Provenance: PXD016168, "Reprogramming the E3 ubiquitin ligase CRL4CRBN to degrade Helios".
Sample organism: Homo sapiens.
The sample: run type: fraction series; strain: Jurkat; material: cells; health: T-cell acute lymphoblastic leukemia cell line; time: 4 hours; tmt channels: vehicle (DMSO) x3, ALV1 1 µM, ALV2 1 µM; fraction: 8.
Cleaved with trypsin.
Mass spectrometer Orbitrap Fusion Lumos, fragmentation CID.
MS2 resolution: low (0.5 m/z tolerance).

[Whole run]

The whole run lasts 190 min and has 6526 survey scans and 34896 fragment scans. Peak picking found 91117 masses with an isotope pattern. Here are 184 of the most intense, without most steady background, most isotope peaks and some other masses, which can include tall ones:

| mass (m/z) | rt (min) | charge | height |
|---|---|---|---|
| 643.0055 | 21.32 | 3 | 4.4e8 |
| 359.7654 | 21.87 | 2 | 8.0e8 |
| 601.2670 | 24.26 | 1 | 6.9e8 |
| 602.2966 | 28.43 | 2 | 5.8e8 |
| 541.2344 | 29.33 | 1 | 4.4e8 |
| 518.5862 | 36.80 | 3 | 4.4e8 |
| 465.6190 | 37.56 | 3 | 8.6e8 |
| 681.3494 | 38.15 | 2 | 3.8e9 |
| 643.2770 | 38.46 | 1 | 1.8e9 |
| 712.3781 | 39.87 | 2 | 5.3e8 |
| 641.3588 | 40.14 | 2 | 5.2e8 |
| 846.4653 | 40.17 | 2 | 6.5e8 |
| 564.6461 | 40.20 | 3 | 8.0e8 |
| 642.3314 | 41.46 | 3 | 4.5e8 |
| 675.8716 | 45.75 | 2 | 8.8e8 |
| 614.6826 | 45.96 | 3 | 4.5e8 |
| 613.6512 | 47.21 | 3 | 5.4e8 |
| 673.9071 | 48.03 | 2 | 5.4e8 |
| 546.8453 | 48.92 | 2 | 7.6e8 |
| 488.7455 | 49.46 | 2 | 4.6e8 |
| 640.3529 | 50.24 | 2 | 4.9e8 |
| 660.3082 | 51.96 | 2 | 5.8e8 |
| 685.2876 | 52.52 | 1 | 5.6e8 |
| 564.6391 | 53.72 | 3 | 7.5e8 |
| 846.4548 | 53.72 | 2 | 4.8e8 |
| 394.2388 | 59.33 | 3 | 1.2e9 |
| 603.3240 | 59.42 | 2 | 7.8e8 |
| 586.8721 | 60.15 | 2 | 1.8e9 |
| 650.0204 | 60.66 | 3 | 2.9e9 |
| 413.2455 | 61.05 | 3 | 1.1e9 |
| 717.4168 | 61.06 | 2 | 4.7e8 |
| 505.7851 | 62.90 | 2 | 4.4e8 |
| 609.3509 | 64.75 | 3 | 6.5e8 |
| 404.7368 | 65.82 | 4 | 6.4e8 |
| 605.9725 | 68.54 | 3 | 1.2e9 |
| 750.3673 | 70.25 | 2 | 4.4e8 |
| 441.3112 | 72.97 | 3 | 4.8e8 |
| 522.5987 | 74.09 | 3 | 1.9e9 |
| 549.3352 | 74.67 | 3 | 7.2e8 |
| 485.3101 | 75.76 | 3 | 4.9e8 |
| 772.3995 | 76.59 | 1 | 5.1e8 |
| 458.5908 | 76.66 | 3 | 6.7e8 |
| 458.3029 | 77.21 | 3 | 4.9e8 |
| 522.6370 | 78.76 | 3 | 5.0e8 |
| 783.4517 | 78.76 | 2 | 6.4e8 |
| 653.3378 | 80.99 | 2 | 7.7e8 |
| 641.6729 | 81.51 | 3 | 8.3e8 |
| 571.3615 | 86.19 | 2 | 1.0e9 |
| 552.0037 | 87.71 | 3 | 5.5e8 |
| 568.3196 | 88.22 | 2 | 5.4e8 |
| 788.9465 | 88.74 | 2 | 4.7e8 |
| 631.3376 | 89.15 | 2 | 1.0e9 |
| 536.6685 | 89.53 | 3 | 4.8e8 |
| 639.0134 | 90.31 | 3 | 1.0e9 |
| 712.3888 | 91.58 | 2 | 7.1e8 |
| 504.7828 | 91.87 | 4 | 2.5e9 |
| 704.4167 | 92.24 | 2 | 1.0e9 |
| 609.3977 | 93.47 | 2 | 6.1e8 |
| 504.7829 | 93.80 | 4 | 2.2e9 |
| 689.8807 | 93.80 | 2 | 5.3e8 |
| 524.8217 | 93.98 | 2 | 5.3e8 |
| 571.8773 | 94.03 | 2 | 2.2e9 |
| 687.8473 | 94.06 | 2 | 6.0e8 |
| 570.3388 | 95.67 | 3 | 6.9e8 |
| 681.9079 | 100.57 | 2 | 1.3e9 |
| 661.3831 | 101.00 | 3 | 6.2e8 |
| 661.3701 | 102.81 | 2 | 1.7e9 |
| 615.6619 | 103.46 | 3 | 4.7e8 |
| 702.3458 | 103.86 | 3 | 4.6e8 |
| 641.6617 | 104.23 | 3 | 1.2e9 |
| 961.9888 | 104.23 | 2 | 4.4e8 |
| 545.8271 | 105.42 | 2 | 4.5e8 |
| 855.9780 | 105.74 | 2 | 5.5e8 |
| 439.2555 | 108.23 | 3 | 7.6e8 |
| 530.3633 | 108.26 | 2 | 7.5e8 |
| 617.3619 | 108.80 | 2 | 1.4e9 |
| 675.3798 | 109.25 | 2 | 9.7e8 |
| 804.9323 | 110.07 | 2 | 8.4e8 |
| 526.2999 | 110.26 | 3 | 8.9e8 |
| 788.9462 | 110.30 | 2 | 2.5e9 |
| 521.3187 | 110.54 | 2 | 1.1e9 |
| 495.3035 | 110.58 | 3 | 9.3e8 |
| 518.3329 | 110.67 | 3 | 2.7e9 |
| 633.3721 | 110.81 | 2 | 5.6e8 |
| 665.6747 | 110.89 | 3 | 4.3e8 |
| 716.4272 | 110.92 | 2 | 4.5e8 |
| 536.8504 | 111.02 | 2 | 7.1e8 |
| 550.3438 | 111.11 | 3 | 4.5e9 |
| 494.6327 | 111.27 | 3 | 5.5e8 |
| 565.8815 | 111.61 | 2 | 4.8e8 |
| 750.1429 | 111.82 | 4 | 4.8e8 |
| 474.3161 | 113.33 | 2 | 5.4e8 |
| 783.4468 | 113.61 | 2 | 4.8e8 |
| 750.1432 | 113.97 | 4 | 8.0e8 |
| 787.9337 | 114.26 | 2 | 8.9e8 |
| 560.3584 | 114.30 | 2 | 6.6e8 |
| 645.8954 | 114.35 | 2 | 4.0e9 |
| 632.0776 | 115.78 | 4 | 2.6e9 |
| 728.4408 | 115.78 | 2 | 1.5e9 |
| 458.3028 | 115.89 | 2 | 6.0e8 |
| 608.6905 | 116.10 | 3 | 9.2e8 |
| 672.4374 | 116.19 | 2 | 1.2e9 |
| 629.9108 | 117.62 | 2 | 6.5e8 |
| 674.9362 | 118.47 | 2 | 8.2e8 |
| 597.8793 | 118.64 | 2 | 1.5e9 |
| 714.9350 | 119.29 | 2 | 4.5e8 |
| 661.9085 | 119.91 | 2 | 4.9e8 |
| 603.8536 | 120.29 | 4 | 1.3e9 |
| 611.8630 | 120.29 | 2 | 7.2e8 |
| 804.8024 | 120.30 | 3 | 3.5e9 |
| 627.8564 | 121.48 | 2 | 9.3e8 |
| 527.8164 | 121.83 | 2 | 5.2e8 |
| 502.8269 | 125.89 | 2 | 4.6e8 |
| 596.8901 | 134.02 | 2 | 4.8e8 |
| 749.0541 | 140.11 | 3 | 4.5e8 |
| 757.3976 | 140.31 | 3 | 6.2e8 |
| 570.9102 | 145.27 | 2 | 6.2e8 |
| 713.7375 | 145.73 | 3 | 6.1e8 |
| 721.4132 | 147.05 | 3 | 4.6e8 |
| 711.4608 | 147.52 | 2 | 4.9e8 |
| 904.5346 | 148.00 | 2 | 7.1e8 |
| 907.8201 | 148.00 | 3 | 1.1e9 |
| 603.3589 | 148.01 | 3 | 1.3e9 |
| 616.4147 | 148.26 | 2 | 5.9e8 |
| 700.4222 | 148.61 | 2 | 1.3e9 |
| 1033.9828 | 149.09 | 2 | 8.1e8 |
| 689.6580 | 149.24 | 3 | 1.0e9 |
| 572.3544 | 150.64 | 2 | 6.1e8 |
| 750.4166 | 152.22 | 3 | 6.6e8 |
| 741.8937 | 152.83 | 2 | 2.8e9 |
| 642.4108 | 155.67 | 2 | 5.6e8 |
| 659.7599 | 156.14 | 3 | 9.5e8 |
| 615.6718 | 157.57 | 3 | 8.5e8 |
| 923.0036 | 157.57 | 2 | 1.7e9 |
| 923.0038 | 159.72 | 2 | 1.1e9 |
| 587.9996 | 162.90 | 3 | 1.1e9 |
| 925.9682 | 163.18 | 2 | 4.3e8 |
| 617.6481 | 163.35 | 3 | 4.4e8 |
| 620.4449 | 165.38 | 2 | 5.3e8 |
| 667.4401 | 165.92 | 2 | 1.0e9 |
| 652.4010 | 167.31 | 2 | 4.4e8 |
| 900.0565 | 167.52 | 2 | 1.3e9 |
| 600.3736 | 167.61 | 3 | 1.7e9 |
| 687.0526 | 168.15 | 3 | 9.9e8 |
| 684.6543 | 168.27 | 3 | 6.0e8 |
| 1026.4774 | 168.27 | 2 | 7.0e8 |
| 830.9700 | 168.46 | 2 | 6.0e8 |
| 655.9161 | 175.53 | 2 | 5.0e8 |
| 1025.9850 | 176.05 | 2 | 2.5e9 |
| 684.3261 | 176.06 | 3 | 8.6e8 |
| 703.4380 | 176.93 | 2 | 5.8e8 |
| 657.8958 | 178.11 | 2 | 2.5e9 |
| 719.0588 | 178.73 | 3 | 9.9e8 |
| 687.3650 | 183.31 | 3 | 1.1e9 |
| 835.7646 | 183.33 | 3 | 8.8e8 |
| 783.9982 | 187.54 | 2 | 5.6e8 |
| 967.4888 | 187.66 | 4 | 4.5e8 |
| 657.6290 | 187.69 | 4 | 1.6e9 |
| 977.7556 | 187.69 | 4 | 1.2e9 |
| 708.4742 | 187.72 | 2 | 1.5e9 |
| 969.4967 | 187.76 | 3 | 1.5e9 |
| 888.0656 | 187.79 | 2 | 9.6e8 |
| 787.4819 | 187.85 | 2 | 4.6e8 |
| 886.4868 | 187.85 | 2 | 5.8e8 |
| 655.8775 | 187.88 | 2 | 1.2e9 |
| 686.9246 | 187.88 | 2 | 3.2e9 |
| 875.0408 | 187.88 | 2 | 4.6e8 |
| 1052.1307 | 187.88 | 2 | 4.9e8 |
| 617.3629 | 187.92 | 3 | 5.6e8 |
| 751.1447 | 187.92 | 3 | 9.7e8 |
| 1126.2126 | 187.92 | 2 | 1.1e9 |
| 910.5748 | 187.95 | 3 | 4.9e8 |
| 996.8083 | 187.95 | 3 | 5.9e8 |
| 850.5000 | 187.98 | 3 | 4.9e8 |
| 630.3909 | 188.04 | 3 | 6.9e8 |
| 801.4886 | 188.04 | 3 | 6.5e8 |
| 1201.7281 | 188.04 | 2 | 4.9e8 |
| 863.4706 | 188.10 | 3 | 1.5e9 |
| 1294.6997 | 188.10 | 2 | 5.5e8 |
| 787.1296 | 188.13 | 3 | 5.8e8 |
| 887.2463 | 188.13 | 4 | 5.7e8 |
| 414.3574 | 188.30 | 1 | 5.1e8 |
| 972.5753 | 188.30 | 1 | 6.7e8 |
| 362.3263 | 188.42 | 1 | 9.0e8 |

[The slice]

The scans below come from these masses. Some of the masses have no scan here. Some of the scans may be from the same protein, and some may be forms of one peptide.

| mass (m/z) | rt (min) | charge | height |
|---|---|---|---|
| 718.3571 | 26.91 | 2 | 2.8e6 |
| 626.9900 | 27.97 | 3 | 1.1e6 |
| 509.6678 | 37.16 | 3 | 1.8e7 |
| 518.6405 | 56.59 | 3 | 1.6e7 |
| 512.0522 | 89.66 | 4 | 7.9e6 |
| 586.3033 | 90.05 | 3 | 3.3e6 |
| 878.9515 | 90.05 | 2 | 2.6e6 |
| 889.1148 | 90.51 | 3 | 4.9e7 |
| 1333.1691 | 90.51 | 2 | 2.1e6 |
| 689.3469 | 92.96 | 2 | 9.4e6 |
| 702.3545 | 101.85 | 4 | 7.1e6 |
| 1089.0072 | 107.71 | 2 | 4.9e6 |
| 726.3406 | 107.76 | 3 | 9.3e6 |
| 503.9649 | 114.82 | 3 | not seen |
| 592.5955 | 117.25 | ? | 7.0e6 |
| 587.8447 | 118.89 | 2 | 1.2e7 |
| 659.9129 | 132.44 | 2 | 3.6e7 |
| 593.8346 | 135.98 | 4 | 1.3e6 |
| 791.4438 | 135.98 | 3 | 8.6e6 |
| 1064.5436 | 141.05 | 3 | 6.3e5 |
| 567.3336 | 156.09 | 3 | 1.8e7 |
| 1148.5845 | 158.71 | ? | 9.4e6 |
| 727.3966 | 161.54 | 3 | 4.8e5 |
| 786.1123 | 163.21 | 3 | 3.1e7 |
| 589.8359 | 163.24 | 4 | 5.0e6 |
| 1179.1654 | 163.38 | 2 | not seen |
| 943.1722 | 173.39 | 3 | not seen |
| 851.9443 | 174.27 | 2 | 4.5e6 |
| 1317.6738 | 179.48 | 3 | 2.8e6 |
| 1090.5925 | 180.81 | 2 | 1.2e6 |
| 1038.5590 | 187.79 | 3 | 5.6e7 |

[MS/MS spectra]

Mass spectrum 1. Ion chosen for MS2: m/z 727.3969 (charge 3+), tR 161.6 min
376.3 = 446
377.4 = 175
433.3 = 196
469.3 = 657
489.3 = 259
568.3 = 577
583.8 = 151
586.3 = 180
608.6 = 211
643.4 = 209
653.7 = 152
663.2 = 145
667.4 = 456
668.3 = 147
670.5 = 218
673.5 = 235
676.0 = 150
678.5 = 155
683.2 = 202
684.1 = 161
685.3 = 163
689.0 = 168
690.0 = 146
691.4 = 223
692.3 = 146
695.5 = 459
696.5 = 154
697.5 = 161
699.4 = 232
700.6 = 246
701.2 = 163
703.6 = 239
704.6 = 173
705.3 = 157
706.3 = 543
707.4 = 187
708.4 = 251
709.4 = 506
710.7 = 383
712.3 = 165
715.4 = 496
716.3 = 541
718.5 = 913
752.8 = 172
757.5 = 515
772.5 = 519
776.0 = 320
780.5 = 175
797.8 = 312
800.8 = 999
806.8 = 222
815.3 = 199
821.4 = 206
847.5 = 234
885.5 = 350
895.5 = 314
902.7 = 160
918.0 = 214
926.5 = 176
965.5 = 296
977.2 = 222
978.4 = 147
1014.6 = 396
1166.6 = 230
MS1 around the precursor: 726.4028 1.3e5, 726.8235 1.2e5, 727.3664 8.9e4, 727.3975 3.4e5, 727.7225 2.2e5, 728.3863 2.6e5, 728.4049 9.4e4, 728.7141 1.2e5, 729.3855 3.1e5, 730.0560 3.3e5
Interpreted peaks:
* 772.5 = b5
* 1014.6 = b7
* 885.5 = b6
* 797.8 = y16^2+ or b13^2+
* 673.5 = b4
* 847.5 = b14^2+
* 1166.6 = y12
* 586.3 = y6 or b3
* 926.5 = b16^2+
* 780.5 = y8-H2O
* 685.3 = y7
* 705.3 = y14^2+
* 583.8 = y12^2+
Best match: [+229.1629]-DQLSVLEN[-17.0265]GVDIVVGTPGR
Confidence: speculative

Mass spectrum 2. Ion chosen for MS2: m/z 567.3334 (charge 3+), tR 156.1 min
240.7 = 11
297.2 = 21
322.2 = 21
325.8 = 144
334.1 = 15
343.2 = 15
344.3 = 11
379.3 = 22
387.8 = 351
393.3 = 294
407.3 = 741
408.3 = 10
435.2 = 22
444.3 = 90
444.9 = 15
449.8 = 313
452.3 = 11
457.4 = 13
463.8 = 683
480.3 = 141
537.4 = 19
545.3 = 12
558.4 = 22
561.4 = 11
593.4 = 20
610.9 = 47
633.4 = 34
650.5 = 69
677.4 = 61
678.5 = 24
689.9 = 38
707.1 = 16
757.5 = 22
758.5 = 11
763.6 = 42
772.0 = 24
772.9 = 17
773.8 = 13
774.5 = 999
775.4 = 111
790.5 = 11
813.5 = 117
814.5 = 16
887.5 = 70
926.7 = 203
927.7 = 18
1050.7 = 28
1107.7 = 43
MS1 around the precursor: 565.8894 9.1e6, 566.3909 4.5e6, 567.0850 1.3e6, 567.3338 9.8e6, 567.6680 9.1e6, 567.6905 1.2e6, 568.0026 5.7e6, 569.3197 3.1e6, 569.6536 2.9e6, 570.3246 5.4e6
Interpreted peaks:
* 774.5 = y6
* 407.3 = b5^2+
* 463.8 = b6^2+
* 387.8 = y6^2+
* 926.7 = b6
* 325.8 = b4^2+
* 480.3 = b2
* 813.5 = b5
* 775.4 = y6 isotope
* 444.3 = y7^2+
* 887.5 = y7
* 650.5 = b4
* 677.4 = y5
* 610.9 = y10^2+
* 1107.7 = y9
* 763.6 = b11^2+
* 689.9 = b10^2+
* 1050.7 = y8
* 678.5 = y5 isotope
* 435.2 = y3
* 757.5 = y6-NH3
* 297.2 = b3^2+
* 322.2 = y2
* 593.4 = b3
* 927.7 = b6 isotope
* 814.5 = b5 isotope
* 758.5 = y6-NH3 isotope
Best match: [+229.1629]-LHLGYLPNQLFR
Confidence: firm

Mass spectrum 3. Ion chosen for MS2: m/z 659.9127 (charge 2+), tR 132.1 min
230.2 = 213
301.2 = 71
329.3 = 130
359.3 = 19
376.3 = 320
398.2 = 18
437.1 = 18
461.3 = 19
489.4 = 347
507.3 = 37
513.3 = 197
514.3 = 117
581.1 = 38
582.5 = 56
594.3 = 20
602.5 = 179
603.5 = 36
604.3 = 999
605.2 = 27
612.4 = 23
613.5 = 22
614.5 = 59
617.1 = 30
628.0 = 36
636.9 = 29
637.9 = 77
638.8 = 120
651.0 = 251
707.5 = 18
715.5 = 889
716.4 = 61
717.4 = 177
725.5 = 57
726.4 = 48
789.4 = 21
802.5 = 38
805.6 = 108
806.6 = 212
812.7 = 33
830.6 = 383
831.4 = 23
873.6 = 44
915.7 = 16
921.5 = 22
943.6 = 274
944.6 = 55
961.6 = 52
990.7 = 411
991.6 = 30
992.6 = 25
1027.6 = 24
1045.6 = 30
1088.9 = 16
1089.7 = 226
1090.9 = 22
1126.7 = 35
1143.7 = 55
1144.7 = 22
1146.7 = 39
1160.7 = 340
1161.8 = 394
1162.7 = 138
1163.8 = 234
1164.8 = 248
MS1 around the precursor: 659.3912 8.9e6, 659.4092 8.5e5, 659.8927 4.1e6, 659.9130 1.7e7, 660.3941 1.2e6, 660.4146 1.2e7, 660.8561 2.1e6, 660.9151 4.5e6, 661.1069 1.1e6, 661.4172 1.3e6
Interpreted peaks:
* 604.3 = b3
* 715.5 = y4
* 990.7 = y6
* 830.6 = y5
* 489.4 = b2 or y2
* 376.3 = y1
* 943.6 = b6
* 651.0 = prec-H2O^2+
* 602.5 = y3
* 717.4 = b4
* 329.3 = b1
* 301.2 = a1
* 716.4 = y4 isotope
* 944.6 = b6 isotope
* 802.5 = a5
* 603.5 = y3 isotope
* 991.6 = y6 isotope
* 605.2 = b3 isotope
* 831.4 = y5 isotope
* 461.3 = a2
* 359.3 = y1-NH3
Best match: [+229.1629]-VC[+57.0215]DLLLK[+229.1629]
Confidence: fair

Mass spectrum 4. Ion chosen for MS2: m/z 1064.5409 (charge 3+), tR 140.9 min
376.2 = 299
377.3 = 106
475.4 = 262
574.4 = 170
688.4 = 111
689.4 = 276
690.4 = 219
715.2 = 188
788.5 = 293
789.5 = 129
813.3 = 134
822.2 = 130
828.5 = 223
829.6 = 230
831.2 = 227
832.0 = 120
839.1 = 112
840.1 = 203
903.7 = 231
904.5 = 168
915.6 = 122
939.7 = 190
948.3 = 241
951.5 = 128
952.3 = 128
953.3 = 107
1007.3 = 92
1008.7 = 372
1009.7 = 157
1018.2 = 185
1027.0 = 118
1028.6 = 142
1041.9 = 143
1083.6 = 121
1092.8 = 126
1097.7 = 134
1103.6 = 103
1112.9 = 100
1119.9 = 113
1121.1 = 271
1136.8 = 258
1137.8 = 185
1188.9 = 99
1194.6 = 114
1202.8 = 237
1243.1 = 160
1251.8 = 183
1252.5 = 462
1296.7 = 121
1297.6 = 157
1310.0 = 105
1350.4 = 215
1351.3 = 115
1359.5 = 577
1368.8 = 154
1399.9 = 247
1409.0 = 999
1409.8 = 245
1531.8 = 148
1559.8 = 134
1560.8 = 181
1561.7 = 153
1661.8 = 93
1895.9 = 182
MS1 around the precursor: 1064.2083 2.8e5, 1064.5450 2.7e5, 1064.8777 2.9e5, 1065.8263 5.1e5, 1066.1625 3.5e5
Interpreted peaks:
* 1409.0 = b26^2+
* 1359.5 = b25^2+
* 1252.5 = b23^2+
* 1008.7 = y7
* 376.2 = y1
* 788.5 = y5
* 689.4 = y4
* 1121.1 = b21^2+
* 475.4 = y2
* 1136.8 = y9
* 1399.9 = b26-H2O^2+
* 1202.8 = b22^2+
* 828.5 = b6
* 939.7 = b17-H2O^2+
* 1137.8 = y9 isotope
* 1895.9 = b17
* 1560.8 = b14
* 574.4 = y3
* 1243.1 = b23-H2O^2+
* 1009.7 = y7 isotope
* 1561.7 = b14 isotope
* 1028.6 = b18^2+
* 789.5 = y5 isotope
* 951.5 = y6
* 1092.8 = b20^2+
* 915.6 = b7
* 1083.6 = b20-H2O^2+
* 1296.7 = y10
* 377.3 = y1 isotope
* 1310.0 = b24^2+
* 1103.6 = b9
* 1661.8 = b15
Best match: [+229.1629]-ADVNAQSSTGN[+0.9840]TALTYAC[+57.0215]AGGYVDVVK[+229.1629]
Confidence: fair

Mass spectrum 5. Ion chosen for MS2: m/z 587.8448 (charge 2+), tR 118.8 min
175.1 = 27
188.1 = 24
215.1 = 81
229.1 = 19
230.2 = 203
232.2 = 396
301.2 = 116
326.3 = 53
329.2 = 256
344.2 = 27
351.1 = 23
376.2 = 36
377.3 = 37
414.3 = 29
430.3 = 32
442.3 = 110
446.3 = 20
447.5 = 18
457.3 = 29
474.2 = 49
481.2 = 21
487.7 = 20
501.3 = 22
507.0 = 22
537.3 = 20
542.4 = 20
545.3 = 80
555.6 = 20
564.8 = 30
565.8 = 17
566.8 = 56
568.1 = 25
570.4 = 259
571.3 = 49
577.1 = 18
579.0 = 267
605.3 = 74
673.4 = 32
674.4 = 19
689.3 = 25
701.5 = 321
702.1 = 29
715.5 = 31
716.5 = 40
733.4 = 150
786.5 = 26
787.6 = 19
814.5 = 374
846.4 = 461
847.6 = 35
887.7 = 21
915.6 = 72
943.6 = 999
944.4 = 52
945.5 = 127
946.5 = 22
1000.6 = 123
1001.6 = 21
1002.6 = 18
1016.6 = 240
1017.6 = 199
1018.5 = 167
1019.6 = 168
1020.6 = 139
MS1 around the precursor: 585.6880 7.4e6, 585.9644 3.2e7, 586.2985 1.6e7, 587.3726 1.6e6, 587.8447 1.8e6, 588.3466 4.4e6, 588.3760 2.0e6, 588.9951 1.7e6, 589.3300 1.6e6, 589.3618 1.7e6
Interpreted peaks:
* 943.6 = b6
* 846.4 = y7
* 232.2 = y2
* 814.5 = b5
* 701.5 = b4
* 579.0 = prec-H2O^2+
* 570.4 = b3
* 329.2 = b1
* 733.4 = y6
* 1000.6 = b7
* 301.2 = a1
* 442.3 = b2
* 215.1 = y2-NH3
* 605.3 = y5
* 915.6 = a6
* 571.3 = b3 isotope
* 474.2 = y4
* 847.6 = y7 isotope
* 414.3 = a2
* 457.3 = y4-NH3
* 175.1 = y1
* 344.2 = y3-NH3
* 1001.6 = b7 isotope
* 542.4 = a3
Best match: [+229.1629]-VLQMLEGR
Confidence: firm

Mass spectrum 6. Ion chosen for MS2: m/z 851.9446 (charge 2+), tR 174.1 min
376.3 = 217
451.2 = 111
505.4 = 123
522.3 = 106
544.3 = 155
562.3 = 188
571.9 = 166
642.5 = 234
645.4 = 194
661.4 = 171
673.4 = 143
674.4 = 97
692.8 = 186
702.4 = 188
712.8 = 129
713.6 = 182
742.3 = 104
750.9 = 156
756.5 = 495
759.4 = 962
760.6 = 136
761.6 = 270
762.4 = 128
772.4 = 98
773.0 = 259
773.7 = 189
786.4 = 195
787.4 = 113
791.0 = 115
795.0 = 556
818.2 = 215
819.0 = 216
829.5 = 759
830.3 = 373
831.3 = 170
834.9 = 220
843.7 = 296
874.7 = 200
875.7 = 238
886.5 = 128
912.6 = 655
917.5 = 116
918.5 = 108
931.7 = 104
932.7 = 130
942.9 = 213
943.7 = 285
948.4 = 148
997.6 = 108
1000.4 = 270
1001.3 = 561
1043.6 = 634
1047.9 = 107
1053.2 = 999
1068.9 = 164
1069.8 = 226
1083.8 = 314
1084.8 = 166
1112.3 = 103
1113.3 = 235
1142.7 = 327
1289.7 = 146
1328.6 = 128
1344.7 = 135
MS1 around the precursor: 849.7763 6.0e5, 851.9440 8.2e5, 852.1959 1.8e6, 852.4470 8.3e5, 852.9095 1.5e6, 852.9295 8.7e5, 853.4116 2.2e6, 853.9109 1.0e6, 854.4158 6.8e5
Interpreted peaks: nothing assigned
Best match: unassigned

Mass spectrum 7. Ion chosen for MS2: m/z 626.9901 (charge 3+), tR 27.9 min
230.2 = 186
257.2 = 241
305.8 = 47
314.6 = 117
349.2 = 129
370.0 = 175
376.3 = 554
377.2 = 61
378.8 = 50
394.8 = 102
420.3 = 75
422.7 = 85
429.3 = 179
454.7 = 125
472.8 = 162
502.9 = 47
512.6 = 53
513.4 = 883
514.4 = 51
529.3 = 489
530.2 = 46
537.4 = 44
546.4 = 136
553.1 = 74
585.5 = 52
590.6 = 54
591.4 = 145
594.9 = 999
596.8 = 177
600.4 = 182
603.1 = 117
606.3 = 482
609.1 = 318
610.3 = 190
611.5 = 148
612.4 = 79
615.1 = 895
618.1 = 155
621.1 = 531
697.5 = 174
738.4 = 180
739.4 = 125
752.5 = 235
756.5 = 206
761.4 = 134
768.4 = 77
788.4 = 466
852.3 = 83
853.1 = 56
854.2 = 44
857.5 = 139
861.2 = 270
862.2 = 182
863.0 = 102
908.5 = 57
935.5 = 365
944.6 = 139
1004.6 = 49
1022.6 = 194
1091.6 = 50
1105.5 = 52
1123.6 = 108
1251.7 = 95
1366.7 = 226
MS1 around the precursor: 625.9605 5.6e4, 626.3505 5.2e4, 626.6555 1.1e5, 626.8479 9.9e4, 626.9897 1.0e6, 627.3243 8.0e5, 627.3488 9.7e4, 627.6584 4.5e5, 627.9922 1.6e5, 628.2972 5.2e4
Interpreted peaks:
* 513.4 = y2
* 376.3 = y1
* 621.1 = prec-H2O^3+
* 529.3 = b3
* 788.4 = b5
* 935.5 = b6
* 257.2 = y2^2+
* 752.5 = b11^2+
* 1366.7 = b10
* 756.5 = y4
* 1022.6 = b7
* 600.4 = a4
* 738.4 = y4-H2O
* 429.3 = y5^2+
* 472.8 = y6^2+
* 944.6 = y6
* 857.5 = y5
* 546.4 = y7^2+
* 314.6 = y3^2+ or b4^2+
* 1123.6 = b8
* 394.8 = b5^2+
* 1251.7 = y8 or b9
* 768.4 = y11^2+
* 377.2 = y1 isotope
* 512.6 = y11^3+
* 1105.5 = b8-H2O
* 514.4 = y2 isotope
* 1091.6 = y7
* 378.8 = y4^2+
* 1004.6 = b7-H2O
* 502.9 = b7-H2O^2+
* 530.2 = b3 isotope
* 537.4 = y7-H2O^2+
Best match: [+229.1629]-NGQVC[+57.0215]FSTQDHK[+229.1629]
Confidence: firm

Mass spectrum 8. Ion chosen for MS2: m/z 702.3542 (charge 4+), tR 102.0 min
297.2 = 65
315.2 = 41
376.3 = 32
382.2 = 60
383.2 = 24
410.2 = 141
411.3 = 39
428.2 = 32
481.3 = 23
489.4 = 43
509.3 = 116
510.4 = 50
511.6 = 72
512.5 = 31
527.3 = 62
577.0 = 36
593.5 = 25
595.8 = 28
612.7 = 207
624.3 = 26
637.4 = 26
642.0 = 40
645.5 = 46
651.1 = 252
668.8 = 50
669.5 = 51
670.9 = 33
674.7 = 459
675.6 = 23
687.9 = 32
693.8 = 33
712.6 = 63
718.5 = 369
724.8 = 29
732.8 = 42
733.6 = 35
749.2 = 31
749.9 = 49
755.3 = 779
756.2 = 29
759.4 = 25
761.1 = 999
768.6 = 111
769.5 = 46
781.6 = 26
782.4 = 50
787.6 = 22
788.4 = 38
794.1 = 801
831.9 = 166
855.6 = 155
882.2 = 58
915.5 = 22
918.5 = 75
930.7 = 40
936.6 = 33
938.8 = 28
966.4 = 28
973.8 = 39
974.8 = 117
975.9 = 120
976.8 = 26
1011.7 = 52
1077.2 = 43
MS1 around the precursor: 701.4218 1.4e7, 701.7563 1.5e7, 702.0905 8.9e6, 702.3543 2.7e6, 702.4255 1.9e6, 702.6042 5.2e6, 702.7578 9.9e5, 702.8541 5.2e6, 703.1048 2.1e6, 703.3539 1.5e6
Interpreted peaks:
* 761.1 = y19^3+
* 794.1 = y20^3+
* 674.7 = y17^3+
* 718.5 = y18^3+
* 651.1 = y16^3+
* 612.7 = y15^3+ or y9^2+
* 410.2 = b4-H2O
* 975.9 = y16^2+
* 509.3 = b5-H2O
* 768.6 = y12^2+
* 527.3 = b5
* 510.4 = b5-H2O isotope
* 315.2 = b3
* 428.2 = b4
* 376.3 = y1
Best match: ENALVQMADGNQAQLAMSHLNGHK[+229.1629]
Confidence: firm

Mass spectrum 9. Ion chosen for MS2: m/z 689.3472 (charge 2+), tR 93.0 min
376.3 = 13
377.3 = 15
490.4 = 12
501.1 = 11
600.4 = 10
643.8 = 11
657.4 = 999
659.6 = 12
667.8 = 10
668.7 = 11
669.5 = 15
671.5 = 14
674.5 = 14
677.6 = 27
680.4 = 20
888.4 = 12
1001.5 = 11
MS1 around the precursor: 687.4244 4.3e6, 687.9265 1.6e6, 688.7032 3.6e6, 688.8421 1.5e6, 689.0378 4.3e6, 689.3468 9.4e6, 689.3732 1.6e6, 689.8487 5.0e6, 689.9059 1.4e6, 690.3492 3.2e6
Interpreted peaks: nothing assigned
Best match: [+229.1629]-FIFC[+57.0215]SATM[+15.9949]R
Confidence: good

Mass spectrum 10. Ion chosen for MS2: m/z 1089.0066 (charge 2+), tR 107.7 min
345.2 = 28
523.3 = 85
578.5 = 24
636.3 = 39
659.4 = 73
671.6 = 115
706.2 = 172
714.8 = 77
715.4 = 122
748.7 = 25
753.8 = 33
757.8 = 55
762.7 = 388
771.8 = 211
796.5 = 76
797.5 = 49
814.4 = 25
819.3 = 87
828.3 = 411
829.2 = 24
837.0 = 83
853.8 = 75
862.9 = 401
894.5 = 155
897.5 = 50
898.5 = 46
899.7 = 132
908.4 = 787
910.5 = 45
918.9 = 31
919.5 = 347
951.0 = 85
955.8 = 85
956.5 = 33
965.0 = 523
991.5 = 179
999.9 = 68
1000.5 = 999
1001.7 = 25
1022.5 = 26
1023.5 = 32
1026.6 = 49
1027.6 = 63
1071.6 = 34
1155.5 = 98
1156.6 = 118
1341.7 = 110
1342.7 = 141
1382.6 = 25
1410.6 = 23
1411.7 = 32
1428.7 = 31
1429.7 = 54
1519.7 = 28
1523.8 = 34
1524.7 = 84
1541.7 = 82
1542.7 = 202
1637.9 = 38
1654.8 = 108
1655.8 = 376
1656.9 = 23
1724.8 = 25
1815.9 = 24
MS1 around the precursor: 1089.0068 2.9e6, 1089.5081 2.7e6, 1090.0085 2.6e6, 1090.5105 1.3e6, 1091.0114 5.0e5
Interpreted peaks:
* 908.4 = b14^2+
* 828.3 = b13^2+
* 771.8 = b12^2+
* 671.6 = b10^2+
* 1341.7 = b10
* 1654.8 = b13
* 1155.5 = b8
* 523.3 = y4
* 1524.7 = b12-NH3
* 1541.7 = b12
* 796.5 = b5
* 659.4 = b4
* 897.5 = b6
* 1026.6 = b7
* 797.5 = b5 isotope
* 636.3 = y5
* 1637.9 = b13-NH3
* 1523.8 = b12-H2O
* 1411.7 = b11-NH3
* 1428.7 = b11
* 345.2 = y3-H2O
* 1022.5 = y9
* 1410.6 = b11-H2O
Best match: [+229.1629]-SVNEHTEEGESLLC[+57.0215]LAC[+57.0215]
Confidence: firm

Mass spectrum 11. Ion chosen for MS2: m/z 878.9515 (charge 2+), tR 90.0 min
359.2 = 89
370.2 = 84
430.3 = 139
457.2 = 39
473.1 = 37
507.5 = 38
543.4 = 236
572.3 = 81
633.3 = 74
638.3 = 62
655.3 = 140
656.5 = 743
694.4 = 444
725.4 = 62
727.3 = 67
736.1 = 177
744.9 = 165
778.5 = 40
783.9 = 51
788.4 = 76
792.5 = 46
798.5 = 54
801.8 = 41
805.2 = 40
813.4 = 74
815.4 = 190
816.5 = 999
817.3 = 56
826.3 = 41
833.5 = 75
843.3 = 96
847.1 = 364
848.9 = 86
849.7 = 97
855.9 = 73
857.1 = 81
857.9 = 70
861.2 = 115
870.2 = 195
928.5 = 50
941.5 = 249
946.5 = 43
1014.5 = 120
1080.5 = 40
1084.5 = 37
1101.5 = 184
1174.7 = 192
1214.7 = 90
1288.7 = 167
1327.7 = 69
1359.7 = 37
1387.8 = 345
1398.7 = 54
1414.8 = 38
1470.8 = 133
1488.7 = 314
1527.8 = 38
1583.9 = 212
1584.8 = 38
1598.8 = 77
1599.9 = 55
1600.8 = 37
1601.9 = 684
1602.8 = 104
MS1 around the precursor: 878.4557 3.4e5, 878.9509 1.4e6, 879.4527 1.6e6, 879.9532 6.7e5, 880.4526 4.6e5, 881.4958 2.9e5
Interpreted peaks:
* 816.5 = b5
* 656.5 = b4
* 1601.9 = b12
* 1387.8 = b10
* 1488.7 = b11
* 941.5 = y8
* 543.4 = b3
* 1583.9 = b12-H2O
* 870.2 = prec-H2O^2+
* 1174.7 = b8
* 1101.5 = y9
* 1288.7 = b9
* 430.3 = b2
* 1470.8 = b11-H2O
* 1014.5 = b7
* 1602.8 = b12 isotope
* 1214.7 = y10
* 359.2 = b1
* 370.2 = y3
* 1327.7 = y11
* 725.4 = y6-H2O
* 638.3 = b4-H2O
* 1398.7 = y12
* 798.5 = b5-H2O
* 1084.5 = y9-NH3
* 1359.7 = a10
Best match: [+229.1629]-EALIC[+57.0215]PTC[+57.0215]NVTIH
Confidence: firm

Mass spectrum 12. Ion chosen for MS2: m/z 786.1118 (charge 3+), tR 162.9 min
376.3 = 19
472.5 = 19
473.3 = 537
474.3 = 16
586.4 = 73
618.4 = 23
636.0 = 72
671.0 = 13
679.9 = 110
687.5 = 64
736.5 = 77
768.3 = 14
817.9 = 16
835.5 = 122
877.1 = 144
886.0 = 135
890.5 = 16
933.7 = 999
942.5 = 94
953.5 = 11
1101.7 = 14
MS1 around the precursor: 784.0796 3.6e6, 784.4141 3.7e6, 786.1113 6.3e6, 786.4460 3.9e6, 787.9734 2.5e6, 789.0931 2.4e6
Interpreted peaks:
* 933.7 = b15-H2O^2+
* 473.3 = y2
* 877.1 = b14-H2O^2+
* 886.0 = b14^2+
* 835.5 = b13^2+
* 679.9 = b10^2+
* 942.5 = b15^2+
* 736.5 = b11^2+
* 586.4 = y3
* 687.5 = y4
* 618.4 = b4
* 376.3 = y1
* 474.3 = y2 isotope
* 1101.7 = b8
Best match: [+229.1629]-VASMPQEEQELVVTIPK[+229.1629]
Confidence: good

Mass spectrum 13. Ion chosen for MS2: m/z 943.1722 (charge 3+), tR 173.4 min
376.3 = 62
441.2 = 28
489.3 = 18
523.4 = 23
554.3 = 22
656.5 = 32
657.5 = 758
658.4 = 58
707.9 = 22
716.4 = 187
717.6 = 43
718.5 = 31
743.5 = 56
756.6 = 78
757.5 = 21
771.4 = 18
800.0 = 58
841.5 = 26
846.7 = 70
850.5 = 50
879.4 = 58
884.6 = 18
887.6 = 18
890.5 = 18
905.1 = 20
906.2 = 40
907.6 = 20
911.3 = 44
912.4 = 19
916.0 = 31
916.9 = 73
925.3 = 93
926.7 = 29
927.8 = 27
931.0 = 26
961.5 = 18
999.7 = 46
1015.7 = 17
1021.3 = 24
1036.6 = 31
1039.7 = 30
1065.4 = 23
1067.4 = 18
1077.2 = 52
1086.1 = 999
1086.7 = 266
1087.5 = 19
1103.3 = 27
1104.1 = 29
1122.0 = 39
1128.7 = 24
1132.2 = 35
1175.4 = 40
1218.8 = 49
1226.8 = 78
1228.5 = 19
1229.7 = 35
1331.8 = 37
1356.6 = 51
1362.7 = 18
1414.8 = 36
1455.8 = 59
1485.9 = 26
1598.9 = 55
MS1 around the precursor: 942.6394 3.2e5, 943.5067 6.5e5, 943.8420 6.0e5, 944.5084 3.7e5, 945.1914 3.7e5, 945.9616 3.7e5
Interpreted peaks:
* 1086.1 = b17^2+
* 657.5 = y4
* 716.4 = b4
* 1226.8 = b20^2+
* 756.6 = y5
* 376.3 = y1
* 658.4 = y4 isotope
* 800.0 = b12^2+
* 743.5 = b11^2+
* 1598.9 = b12
* 1077.2 = b17-H2O^2+
* 850.5 = b13^2+
* 999.7 = y7
* 1414.8 = b10
* 1229.7 = y9
* 1036.6 = b16^2+
* 1039.7 = b7
* 1485.9 = b11
* 841.5 = b13-H2O^2+
* 1128.7 = y8
* 757.5 = y5 isotope
* 884.6 = y6
Best match: [+229.1629]-NVC[+57.0215]LPPEM[+15.9949]EVALTEDQVPALK[+229.1629]
Confidence: firm

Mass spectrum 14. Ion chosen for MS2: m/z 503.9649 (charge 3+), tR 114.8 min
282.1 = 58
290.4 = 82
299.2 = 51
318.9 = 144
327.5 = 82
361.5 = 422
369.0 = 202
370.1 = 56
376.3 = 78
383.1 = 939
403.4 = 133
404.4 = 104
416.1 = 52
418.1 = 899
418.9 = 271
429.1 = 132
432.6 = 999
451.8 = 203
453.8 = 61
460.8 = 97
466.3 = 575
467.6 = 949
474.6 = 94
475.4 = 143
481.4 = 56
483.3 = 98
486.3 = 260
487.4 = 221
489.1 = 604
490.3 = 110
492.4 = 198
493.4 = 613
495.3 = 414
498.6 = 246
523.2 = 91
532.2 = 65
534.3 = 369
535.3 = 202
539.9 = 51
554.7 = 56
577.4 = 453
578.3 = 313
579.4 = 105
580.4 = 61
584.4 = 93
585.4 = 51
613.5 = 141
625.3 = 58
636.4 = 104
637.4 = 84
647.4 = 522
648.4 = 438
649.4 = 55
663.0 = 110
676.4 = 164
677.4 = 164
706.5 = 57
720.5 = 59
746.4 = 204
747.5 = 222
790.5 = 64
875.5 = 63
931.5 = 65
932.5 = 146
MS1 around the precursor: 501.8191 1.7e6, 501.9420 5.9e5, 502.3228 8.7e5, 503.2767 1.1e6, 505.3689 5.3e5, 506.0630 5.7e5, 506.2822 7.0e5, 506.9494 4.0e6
Interpreted peaks:
* 432.6 = b6^2+
* 383.1 = b5^2+
* 489.1 = b7^2+
* 466.3 = b2 or y8^2+
* 647.4 = y5
* 534.3 = y4
* 746.4 = y6
* 318.9 = b4^2+
* 403.4 = y3
* 636.4 = b4
* 523.2 = y9^2+
* 290.4 = b3^2+
* 931.5 = y8
* 554.7 = b8^2+
Best match: [+229.1629]-VHIGQVIMS[+27.9949]IR
Confidence: fair

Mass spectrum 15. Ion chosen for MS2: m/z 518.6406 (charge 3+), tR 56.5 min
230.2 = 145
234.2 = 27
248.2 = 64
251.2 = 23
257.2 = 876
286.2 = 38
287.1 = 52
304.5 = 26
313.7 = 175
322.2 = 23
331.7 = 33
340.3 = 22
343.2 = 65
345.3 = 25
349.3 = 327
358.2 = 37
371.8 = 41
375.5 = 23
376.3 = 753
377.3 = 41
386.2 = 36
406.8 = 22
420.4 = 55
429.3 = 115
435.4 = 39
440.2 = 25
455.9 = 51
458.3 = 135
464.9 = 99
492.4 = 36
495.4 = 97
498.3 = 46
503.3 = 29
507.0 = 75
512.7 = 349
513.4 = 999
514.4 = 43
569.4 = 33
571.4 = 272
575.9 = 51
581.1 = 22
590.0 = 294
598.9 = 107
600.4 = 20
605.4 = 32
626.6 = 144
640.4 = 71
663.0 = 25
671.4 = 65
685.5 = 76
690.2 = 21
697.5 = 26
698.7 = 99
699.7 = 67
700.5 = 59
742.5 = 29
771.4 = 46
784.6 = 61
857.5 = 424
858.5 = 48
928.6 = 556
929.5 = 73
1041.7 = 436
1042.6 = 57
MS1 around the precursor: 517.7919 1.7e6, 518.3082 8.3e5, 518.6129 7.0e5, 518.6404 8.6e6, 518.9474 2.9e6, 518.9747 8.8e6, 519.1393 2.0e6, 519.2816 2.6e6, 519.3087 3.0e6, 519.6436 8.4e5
Interpreted peaks:
* 513.4 = y2
* 257.2 = y2^2+
* 376.3 = y1
* 928.6 = b7
* 1041.7 = b8
* 857.5 = b6
* 512.7 = prec-H2O^3+
* 349.3 = y4^2+
* 590.0 = b9^2+
* 571.4 = b3
* 313.7 = y3^2+
* 626.6 = y3
* 458.3 = b2
* 429.3 = b6^2+
* 464.9 = b7^2+
* 495.4 = y2-H2O
* 685.5 = b4
* 929.5 = b7 isotope
* 1042.6 = b8 isotope
* 858.5 = b6 isotope
* 514.4 = y2 isotope
* 377.3 = y1 isotope
* 371.8 = b5^2+
* 435.4 = y6^2+
* 492.4 = y7^2+
* 605.4 = y9^2+
* 742.5 = b5
* 697.5 = y4
* 345.3 = b1
* 406.8 = y5^2+
Best match: [+229.1629]-DIINGDAIHK[+229.1629]
Confidence: firm

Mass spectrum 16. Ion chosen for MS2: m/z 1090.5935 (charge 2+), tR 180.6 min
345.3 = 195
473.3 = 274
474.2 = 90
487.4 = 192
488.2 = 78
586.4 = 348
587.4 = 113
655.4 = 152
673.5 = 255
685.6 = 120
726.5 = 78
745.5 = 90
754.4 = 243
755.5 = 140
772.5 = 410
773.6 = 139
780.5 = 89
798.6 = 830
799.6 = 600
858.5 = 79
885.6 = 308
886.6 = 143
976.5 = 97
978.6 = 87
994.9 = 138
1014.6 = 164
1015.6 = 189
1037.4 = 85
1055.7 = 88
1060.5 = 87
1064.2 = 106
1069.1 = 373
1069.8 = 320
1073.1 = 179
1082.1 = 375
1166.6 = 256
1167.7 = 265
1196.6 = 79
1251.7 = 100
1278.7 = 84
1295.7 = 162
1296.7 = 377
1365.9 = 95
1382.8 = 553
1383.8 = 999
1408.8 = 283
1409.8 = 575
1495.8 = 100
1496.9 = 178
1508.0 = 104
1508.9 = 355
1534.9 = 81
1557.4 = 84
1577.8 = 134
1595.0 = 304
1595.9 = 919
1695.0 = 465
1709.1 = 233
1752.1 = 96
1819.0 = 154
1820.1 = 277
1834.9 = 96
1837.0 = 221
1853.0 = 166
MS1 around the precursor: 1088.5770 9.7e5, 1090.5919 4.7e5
Interpreted peaks:
* 798.6 = y8
* 1382.8 = b11
* 772.5 = b5
* 586.4 = y6 or b3
* 1069.8 = y11
* 885.6 = b6
* 1595.0 = y16
* 1408.8 = y14
* 473.3 = b2
* 1166.6 = y12
* 673.5 = b4
* 754.4 = b5-H2O or y15^2+
* 345.3 = b1
* 487.4 = y5
* 1014.6 = b7
* 1295.7 = y13
* 1819.0 = y18-NH3
* 655.4 = b4-H2O
* 886.6 = b6 isotope
* 773.6 = b5 isotope
* 1577.8 = b13-NH3 or y16-NH3
* 685.6 = y7
* 1508.0 = y15
* 1495.8 = b12
* 1834.9 = b16-NH3
* 474.2 = b2 isotope
* 745.5 = y15-H2O^2+
* 780.5 = y8-H2O
* 1278.7 = y13-NH3
Best match: [+229.1629]-DQLSVLEN[-17.0265]GVDIVVGTPGR
Confidence: good

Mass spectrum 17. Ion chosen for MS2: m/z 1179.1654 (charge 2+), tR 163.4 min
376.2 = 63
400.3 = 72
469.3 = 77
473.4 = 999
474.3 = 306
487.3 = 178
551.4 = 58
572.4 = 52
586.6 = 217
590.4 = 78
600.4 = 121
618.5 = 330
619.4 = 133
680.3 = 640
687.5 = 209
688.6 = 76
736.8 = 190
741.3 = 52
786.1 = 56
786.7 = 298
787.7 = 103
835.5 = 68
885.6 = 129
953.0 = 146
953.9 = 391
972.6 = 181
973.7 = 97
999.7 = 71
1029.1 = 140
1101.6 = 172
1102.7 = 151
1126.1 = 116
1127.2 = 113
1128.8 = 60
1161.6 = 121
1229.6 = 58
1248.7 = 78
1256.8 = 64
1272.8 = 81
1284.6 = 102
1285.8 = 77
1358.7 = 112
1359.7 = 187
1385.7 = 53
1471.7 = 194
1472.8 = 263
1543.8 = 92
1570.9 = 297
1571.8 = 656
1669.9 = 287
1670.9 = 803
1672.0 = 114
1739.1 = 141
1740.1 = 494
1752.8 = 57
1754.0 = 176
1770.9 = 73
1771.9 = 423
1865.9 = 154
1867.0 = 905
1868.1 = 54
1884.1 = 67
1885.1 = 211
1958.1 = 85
Interpreted peaks:
* 473.4 = y2
* 1867.0 = b15-NH3
* 618.5 = b4
* 474.3 = y2 isotope
* 786.7 = y5
* 1570.9 = b12
* 1669.9 = b13
* 586.6 = y3
* 687.5 = y4
* 1471.7 = b11
* 972.6 = b7
* 487.3 = b3
* 1754.0 = b14-NH3
* 1101.6 = b8
* 1102.7 = b8 isotope
* 1739.1 = y13
* 619.4 = b4 isotope
* 885.6 = y6
* 600.4 = b4-H2O
* 1358.7 = b10
* 787.7 = y5 isotope
* 973.7 = b7 isotope
* 590.4 = a4
* 469.3 = b3-H2O
* 688.6 = y4 isotope
* 1770.9 = b14
* 400.3 = b2
* 1884.1 = b15
* 376.2 = y1
* 1229.6 = b9
* 1868.1 = b15-NH3 isotope
Best match: [+229.1629]-VASMPQEEQELVVTIPK[+229.1629] via the M+1 peak
Confidence: firm

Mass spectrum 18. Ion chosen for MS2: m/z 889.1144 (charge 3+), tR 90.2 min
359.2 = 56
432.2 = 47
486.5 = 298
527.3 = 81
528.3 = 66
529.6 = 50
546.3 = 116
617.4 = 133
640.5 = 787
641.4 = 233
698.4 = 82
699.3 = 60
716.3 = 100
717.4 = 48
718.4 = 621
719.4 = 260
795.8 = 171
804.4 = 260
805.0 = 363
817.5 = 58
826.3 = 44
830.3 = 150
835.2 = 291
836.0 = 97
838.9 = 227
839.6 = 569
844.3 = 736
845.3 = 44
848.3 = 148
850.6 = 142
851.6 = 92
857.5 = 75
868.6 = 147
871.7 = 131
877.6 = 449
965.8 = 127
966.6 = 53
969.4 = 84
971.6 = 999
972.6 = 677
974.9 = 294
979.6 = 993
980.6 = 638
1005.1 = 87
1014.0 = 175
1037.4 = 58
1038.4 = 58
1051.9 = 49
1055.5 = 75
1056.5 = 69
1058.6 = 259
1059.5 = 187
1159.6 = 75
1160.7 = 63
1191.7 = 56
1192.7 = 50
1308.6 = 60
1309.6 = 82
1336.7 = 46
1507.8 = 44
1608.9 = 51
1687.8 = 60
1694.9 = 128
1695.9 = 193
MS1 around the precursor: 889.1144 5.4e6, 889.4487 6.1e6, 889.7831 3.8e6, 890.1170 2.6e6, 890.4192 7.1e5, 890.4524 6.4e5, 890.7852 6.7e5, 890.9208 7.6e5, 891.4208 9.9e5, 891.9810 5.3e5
Interpreted peaks:
* 971.6 = y10
* 979.6 = b7
* 640.5 = b4
* 844.3 = y18^2+
* 972.6 = y10 isotope
* 980.6 = b7 isotope
* 718.4 = y7
* 486.5 = y10^2+
* 974.9 = b18^2+
* 804.4 = b14^2+
* 719.4 = y7 isotope
* 1058.6 = y11
* 641.4 = b4 isotope
* 838.9 = b15-H2O^2+
* 1059.5 = y11 isotope
* 1014.0 = y21^2+
* 795.8 = y17^2+ or b14-H2O^2+
* 848.3 = b15^2+
* 850.6 = b6
* 617.4 = y6
* 1694.9 = b15
* 965.8 = b18-H2O^2+
* 546.3 = y5
* 851.6 = b6 isotope
* 527.3 = b3
* 857.5 = y9-NH3
* 1159.6 = y12
* 1160.7 = y12 isotope
* 817.5 = y8
* 359.2 = b1
* 1191.7 = b9
* 1192.7 = b9 isotope
* 432.2 = y4
Best match: [+229.1629]-EPALPLEPDSGGNTSPGVTANGEAR
Confidence: firm

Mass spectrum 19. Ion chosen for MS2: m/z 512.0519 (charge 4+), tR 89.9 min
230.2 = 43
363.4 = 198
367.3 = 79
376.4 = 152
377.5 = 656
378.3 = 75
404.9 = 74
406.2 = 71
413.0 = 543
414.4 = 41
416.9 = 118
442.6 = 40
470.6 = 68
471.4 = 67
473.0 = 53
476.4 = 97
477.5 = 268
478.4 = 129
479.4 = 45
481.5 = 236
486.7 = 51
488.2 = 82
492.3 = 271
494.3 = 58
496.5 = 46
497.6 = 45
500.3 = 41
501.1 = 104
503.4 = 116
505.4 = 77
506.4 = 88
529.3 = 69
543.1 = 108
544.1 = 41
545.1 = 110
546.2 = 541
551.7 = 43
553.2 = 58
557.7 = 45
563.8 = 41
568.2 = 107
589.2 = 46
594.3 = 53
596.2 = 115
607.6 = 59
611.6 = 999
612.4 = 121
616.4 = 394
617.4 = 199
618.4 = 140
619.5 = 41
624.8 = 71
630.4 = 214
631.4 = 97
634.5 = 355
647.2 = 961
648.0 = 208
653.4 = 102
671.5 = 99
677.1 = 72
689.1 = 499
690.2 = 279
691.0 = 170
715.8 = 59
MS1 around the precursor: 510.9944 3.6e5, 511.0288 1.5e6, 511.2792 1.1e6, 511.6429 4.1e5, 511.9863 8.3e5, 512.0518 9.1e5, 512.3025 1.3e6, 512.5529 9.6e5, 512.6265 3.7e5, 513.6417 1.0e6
Interpreted peaks:
* 611.6 = y6^2+
* 647.2 = y7^2+
* 377.5 = b5^2+
* 413.0 = b6^2+
* 546.2 = y5^2+
* 616.4 = b4
* 481.5 = y4^2+
* 617.4 = b4 isotope
* 376.4 = y1
* 416.9 = y3^2+
* 543.1 = b8^2+
* 414.4 = b2
Best match: [+229.1629]-ALMAHAMEEVK[+229.1629]K[+229.1629]
Confidence: firm

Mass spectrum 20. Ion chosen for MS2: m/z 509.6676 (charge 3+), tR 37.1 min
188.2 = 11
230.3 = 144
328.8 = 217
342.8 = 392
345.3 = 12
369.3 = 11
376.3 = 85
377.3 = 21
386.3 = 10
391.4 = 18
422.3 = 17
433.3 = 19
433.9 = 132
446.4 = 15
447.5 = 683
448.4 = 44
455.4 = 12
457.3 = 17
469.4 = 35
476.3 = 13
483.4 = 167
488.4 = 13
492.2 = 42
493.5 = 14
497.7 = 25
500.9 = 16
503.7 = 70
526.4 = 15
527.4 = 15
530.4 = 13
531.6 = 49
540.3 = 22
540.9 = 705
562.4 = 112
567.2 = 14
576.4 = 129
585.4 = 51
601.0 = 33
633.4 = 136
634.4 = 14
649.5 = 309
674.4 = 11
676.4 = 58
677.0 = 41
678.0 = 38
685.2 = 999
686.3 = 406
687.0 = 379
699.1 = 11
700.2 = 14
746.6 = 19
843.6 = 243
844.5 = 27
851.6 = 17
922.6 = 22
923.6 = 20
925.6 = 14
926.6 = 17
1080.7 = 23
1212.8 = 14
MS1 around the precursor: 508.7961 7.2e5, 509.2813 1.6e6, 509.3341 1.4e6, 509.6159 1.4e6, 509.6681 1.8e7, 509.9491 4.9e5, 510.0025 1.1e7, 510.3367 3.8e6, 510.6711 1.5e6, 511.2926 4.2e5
Interpreted peaks:
* 540.9 = b6^2+
* 447.5 = y2
* 342.8 = b2^2+
* 843.6 = y6
* 483.4 = b5^2+
* 633.4 = y4
* 576.4 = b7^2+
* 562.4 = y3
* 376.3 = y1
* 503.7 = prec-H2O^3+
* 448.4 = y2 isotope
* 601.0 = y7^2+
* 844.5 = y6 isotope
* 1080.7 = b6
* 377.3 = y1 isotope
* 746.6 = y5
* 634.4 = y4 isotope
Best match: [+229.1629]-PK[+229.1629]PIADAK[+229.1629]
Confidence: firm

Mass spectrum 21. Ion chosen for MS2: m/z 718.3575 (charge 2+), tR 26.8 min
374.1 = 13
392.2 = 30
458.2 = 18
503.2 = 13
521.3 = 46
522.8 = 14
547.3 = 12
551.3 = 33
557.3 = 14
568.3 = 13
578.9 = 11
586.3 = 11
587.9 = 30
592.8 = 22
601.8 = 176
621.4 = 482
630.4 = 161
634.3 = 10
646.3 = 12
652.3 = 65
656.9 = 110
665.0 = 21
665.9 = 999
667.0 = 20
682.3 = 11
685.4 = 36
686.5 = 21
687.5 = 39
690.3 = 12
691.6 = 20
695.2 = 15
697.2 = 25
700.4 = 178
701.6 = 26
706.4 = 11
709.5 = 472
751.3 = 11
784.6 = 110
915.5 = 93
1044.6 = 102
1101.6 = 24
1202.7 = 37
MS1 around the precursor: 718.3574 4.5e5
Interpreted peaks:
* 709.5 = prec-H2O^2+
* 784.6 = b5
* 1044.6 = b7
* 915.5 = b6
* 652.3 = y7
* 521.3 = y6
* 1202.7 = b9
* 685.4 = b4
* 392.2 = y5
* 1101.6 = b8
Best match: [+229.1629]-QAQQVMEGTGAS
Confidence: firm

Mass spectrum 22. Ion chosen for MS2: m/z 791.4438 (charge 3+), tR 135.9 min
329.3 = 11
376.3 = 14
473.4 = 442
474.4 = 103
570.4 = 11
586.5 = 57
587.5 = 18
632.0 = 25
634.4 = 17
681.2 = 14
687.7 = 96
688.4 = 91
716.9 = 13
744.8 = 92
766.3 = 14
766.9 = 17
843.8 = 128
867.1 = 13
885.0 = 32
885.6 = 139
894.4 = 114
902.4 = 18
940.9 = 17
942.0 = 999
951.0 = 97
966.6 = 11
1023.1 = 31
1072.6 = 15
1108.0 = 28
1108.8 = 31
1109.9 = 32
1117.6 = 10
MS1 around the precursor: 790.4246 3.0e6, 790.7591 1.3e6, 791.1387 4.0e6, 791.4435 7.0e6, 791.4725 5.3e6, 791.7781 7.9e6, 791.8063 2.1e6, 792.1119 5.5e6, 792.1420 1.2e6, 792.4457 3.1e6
Against scan 12, the neutral mass is about 16.00 Da heavier. Shared peaks include scan 12's y1, y2 and y3. Moved by the same mass, divided by the ion's charge: that scan's b4 to 634.4, b8 to 1117.6, b11^2+ to 744.8, b13^2+ to 843.8, b14^2+ to 894.4.
Interpreted peaks:
* 942.0 = b15-H2O^2+
* 473.4 = y2
* 885.6 = y6
* 843.8 = b13^2+
* 894.4 = b14^2+
* 474.4 = y2 isotope
* 951.0 = b15^2+
* 687.7 = b10^2+ or y4
* 744.8 = b11^2+
* 586.5 = y3
* 1109.9 = y8-H2O
* 885.0 = b14-H2O^2+
* 587.5 = y3 isotope
* 634.4 = b4
* 376.3 = y1
* 329.3 = b1
* 1117.6 = b8
Best match: [+229.1629]-VASM[+15.9949]PQEEQELVVTIPK[+229.1629]
Confidence: firm

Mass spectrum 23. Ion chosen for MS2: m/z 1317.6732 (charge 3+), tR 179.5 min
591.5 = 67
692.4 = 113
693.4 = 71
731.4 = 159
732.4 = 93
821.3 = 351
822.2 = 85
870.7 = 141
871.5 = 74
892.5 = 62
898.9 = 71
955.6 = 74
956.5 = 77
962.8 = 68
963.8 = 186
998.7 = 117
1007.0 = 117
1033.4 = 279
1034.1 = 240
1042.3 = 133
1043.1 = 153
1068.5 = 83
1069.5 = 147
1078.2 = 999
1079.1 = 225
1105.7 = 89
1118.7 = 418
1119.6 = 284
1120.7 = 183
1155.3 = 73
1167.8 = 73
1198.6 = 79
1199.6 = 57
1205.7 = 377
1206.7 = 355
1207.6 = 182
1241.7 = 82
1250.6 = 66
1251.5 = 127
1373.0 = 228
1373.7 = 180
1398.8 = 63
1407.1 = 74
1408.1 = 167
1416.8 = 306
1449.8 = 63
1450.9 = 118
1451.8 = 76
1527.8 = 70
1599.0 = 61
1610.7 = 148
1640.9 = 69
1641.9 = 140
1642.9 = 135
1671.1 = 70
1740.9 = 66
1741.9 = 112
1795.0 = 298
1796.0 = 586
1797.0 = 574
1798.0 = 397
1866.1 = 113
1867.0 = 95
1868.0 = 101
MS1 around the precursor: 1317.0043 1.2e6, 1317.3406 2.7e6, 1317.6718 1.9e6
Interpreted peaks:
* 1078.2 = b19^2+
* 1118.7 = y9
* 1205.7 = y10
* 1206.7 = y10 isotope
* 821.3 = b13^2+
* 1795.0 = y15
* 1119.6 = y9 isotope
* 1373.0 = b24^2+
* 963.8 = b16^2+
* 731.4 = b5
* 870.7 = b14^2+
* 1007.0 = b17^2+
* 692.4 = y5
* 1866.1 = y16
* 1867.0 = y16 isotope
* 732.4 = b5 isotope
* 1105.7 = y20^2+
* 1241.7 = b22-H2O^2+
* 1407.1 = b25-H2O^2+
* 955.6 = b7
* 1640.9 = b13
* 591.5 = y4
* 1250.6 = b22^2+
* 1449.8 = y12
* 892.5 = y7
Best match: [+229.1629]-GISEDSHLESLQDVGQ[+0.9840]SAAPTFMISPETVTGTGK[+229.1629] via the M+2 peak
Confidence: speculative
Other possibilities: [+229.1629]-GISEDSHLESLQ[+0.9840]DVGQSAAPTFMISPETVTGTGK[+229.1629] via the M+2 peak - speculative; [+229.1629]-GISEDSHLESLQDVGQSAAPTFMISPETVTGTGK[+229.1629] via the M+3 peak - speculative

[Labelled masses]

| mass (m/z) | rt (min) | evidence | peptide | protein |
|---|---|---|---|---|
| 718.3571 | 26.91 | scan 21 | [+229.1629]-QAQQVMEGTGAS | CNOT1 |
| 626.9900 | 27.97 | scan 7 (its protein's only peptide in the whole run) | [+229.1629]-NGQVC[+57.0215]FSTQDHK[+229.1629] | PPM1B (rests on one peptide) |
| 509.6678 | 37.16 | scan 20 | [+229.1629]-PK[+229.1629]PIADAK[+229.1629] | MAP4 |
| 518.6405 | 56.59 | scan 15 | [+229.1629]-DIINGDAIHK[+229.1629] | SCAI |
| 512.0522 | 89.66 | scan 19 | [+229.1629]-ALMAHAMEEVK[+229.1629]K[+229.1629] | KHDRBS1 |
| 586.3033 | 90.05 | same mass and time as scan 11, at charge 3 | [+229.1629]-EALIC[+57.0215]PTC[+57.0215]NVTIH | ARHGEF2 |
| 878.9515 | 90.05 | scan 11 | [+229.1629]-EALIC[+57.0215]PTC[+57.0215]NVTIH | ARHGEF2 |
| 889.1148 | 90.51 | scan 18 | [+229.1629]-EPALPLEPDSGGNTSPGVTANGEAR | ARHGEF2 |
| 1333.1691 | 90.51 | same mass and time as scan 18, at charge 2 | [+229.1629]-EPALPLEPDSGGNTSPGVTANGEAR | ARHGEF2 |
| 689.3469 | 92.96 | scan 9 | [+229.1629]-FIFC[+57.0215]SATM[+15.9949]R | SCAI |
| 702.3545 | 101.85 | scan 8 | ENALVQMADGNQAQLAMSHLNGHK[+229.1629] | PTBP1 |
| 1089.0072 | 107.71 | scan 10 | [+229.1629]-SVNEHTEEGESLLC[+57.0215]LAC[+57.0215] | ANKRD17 (or a close relative) |
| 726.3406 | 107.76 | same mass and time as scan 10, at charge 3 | [+229.1629]-SVNEHTEEGESLLC[+57.0215]LAC[+57.0215] | ANKRD17 (or a close relative) |
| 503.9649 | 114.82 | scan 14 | [+229.1629]-VHIGQVIMS[+27.9949]IR (uncertain) | RPL10 (or a close relative), if the peptide is right |
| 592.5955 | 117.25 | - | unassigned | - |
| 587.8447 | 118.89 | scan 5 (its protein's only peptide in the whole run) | [+229.1629]-VLQMLEGR | ARMC9 (rests on one peptide) |
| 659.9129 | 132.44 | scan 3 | [+229.1629]-VC[+57.0215]DLLLK[+229.1629] (uncertain) | ANKRD17, if the peptide is right |
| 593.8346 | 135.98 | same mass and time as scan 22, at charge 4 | [+229.1629]-VASM[+15.9949]PQEEQELVVTIPK[+229.1629] | BRD2 |
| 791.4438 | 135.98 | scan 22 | [+229.1629]-VASM[+15.9949]PQEEQELVVTIPK[+229.1629] | BRD2 |
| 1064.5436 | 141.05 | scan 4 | [+229.1629]-ADVNAQSSTGN[+0.9840]TALTYAC[+57.0215]AGGYVDVVK[+229.1629] (uncertain) | ANKRD17, if the peptide is right |
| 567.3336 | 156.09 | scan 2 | [+229.1629]-LHLGYLPNQLFR | DDX1 |
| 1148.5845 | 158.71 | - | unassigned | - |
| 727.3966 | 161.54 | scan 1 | [+229.1629]-DQLSVLEN[-17.0265]GVDIVVGTPGR (only a guess) | DDX1, if the peptide is right |
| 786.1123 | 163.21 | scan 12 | [+229.1629]-VASMPQEEQELVVTIPK[+229.1629] | BRD2 |
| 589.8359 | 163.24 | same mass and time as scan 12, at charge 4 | [+229.1629]-VASMPQEEQELVVTIPK[+229.1629] | BRD2 |
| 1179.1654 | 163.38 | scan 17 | [+229.1629]-VASMPQEEQELVVTIPK[+229.1629] via the M+1 peak | BRD2 |
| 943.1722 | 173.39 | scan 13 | [+229.1629]-NVC[+57.0215]LPPEM[+15.9949]EVALTEDQVPALK[+229.1629] | MAP4 |
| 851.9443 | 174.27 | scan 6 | unassigned | - |
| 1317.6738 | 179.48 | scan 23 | [+229.1629]-GISEDSHLESLQDVGQ[+0.9840]SAAPTFMISPETVTGTGK[+229.1629] via the M+2 peak (uncertain) | MAP4 |
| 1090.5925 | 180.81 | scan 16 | [+229.1629]-DQLSVLEN[-17.0265]GVDIVVGTPGR | DDX1 |
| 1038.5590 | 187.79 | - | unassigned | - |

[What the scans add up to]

- Scans 2 and 16: 2 peptides of ATP-dependent RNA helicase DDX1 (DDX1, Q92499). These scans cover residues 331-349 and 727-738 of its 740 residues. Scan 1 may belong here too.
- Scans 9 and 15: 2 peptides of Protein SCAI (SCAI, Q8N9R8). These scans cover residues 396-405 and 544-552 of its 606 residues.
- Scans 11 and 18: 2 peptides of Rho guanine nucleotide exchange factor 2 (ARHGEF2, Q92974). These scans cover residues 64-76 and 682-706 of its 986 residues.
- Scans 13, 20 and 23: 3 peptides of Microtubule-associated protein 4 (MAP4, P27816). These scans cover residues 533-553, 600-633 and 773-780 of its 1152 residues.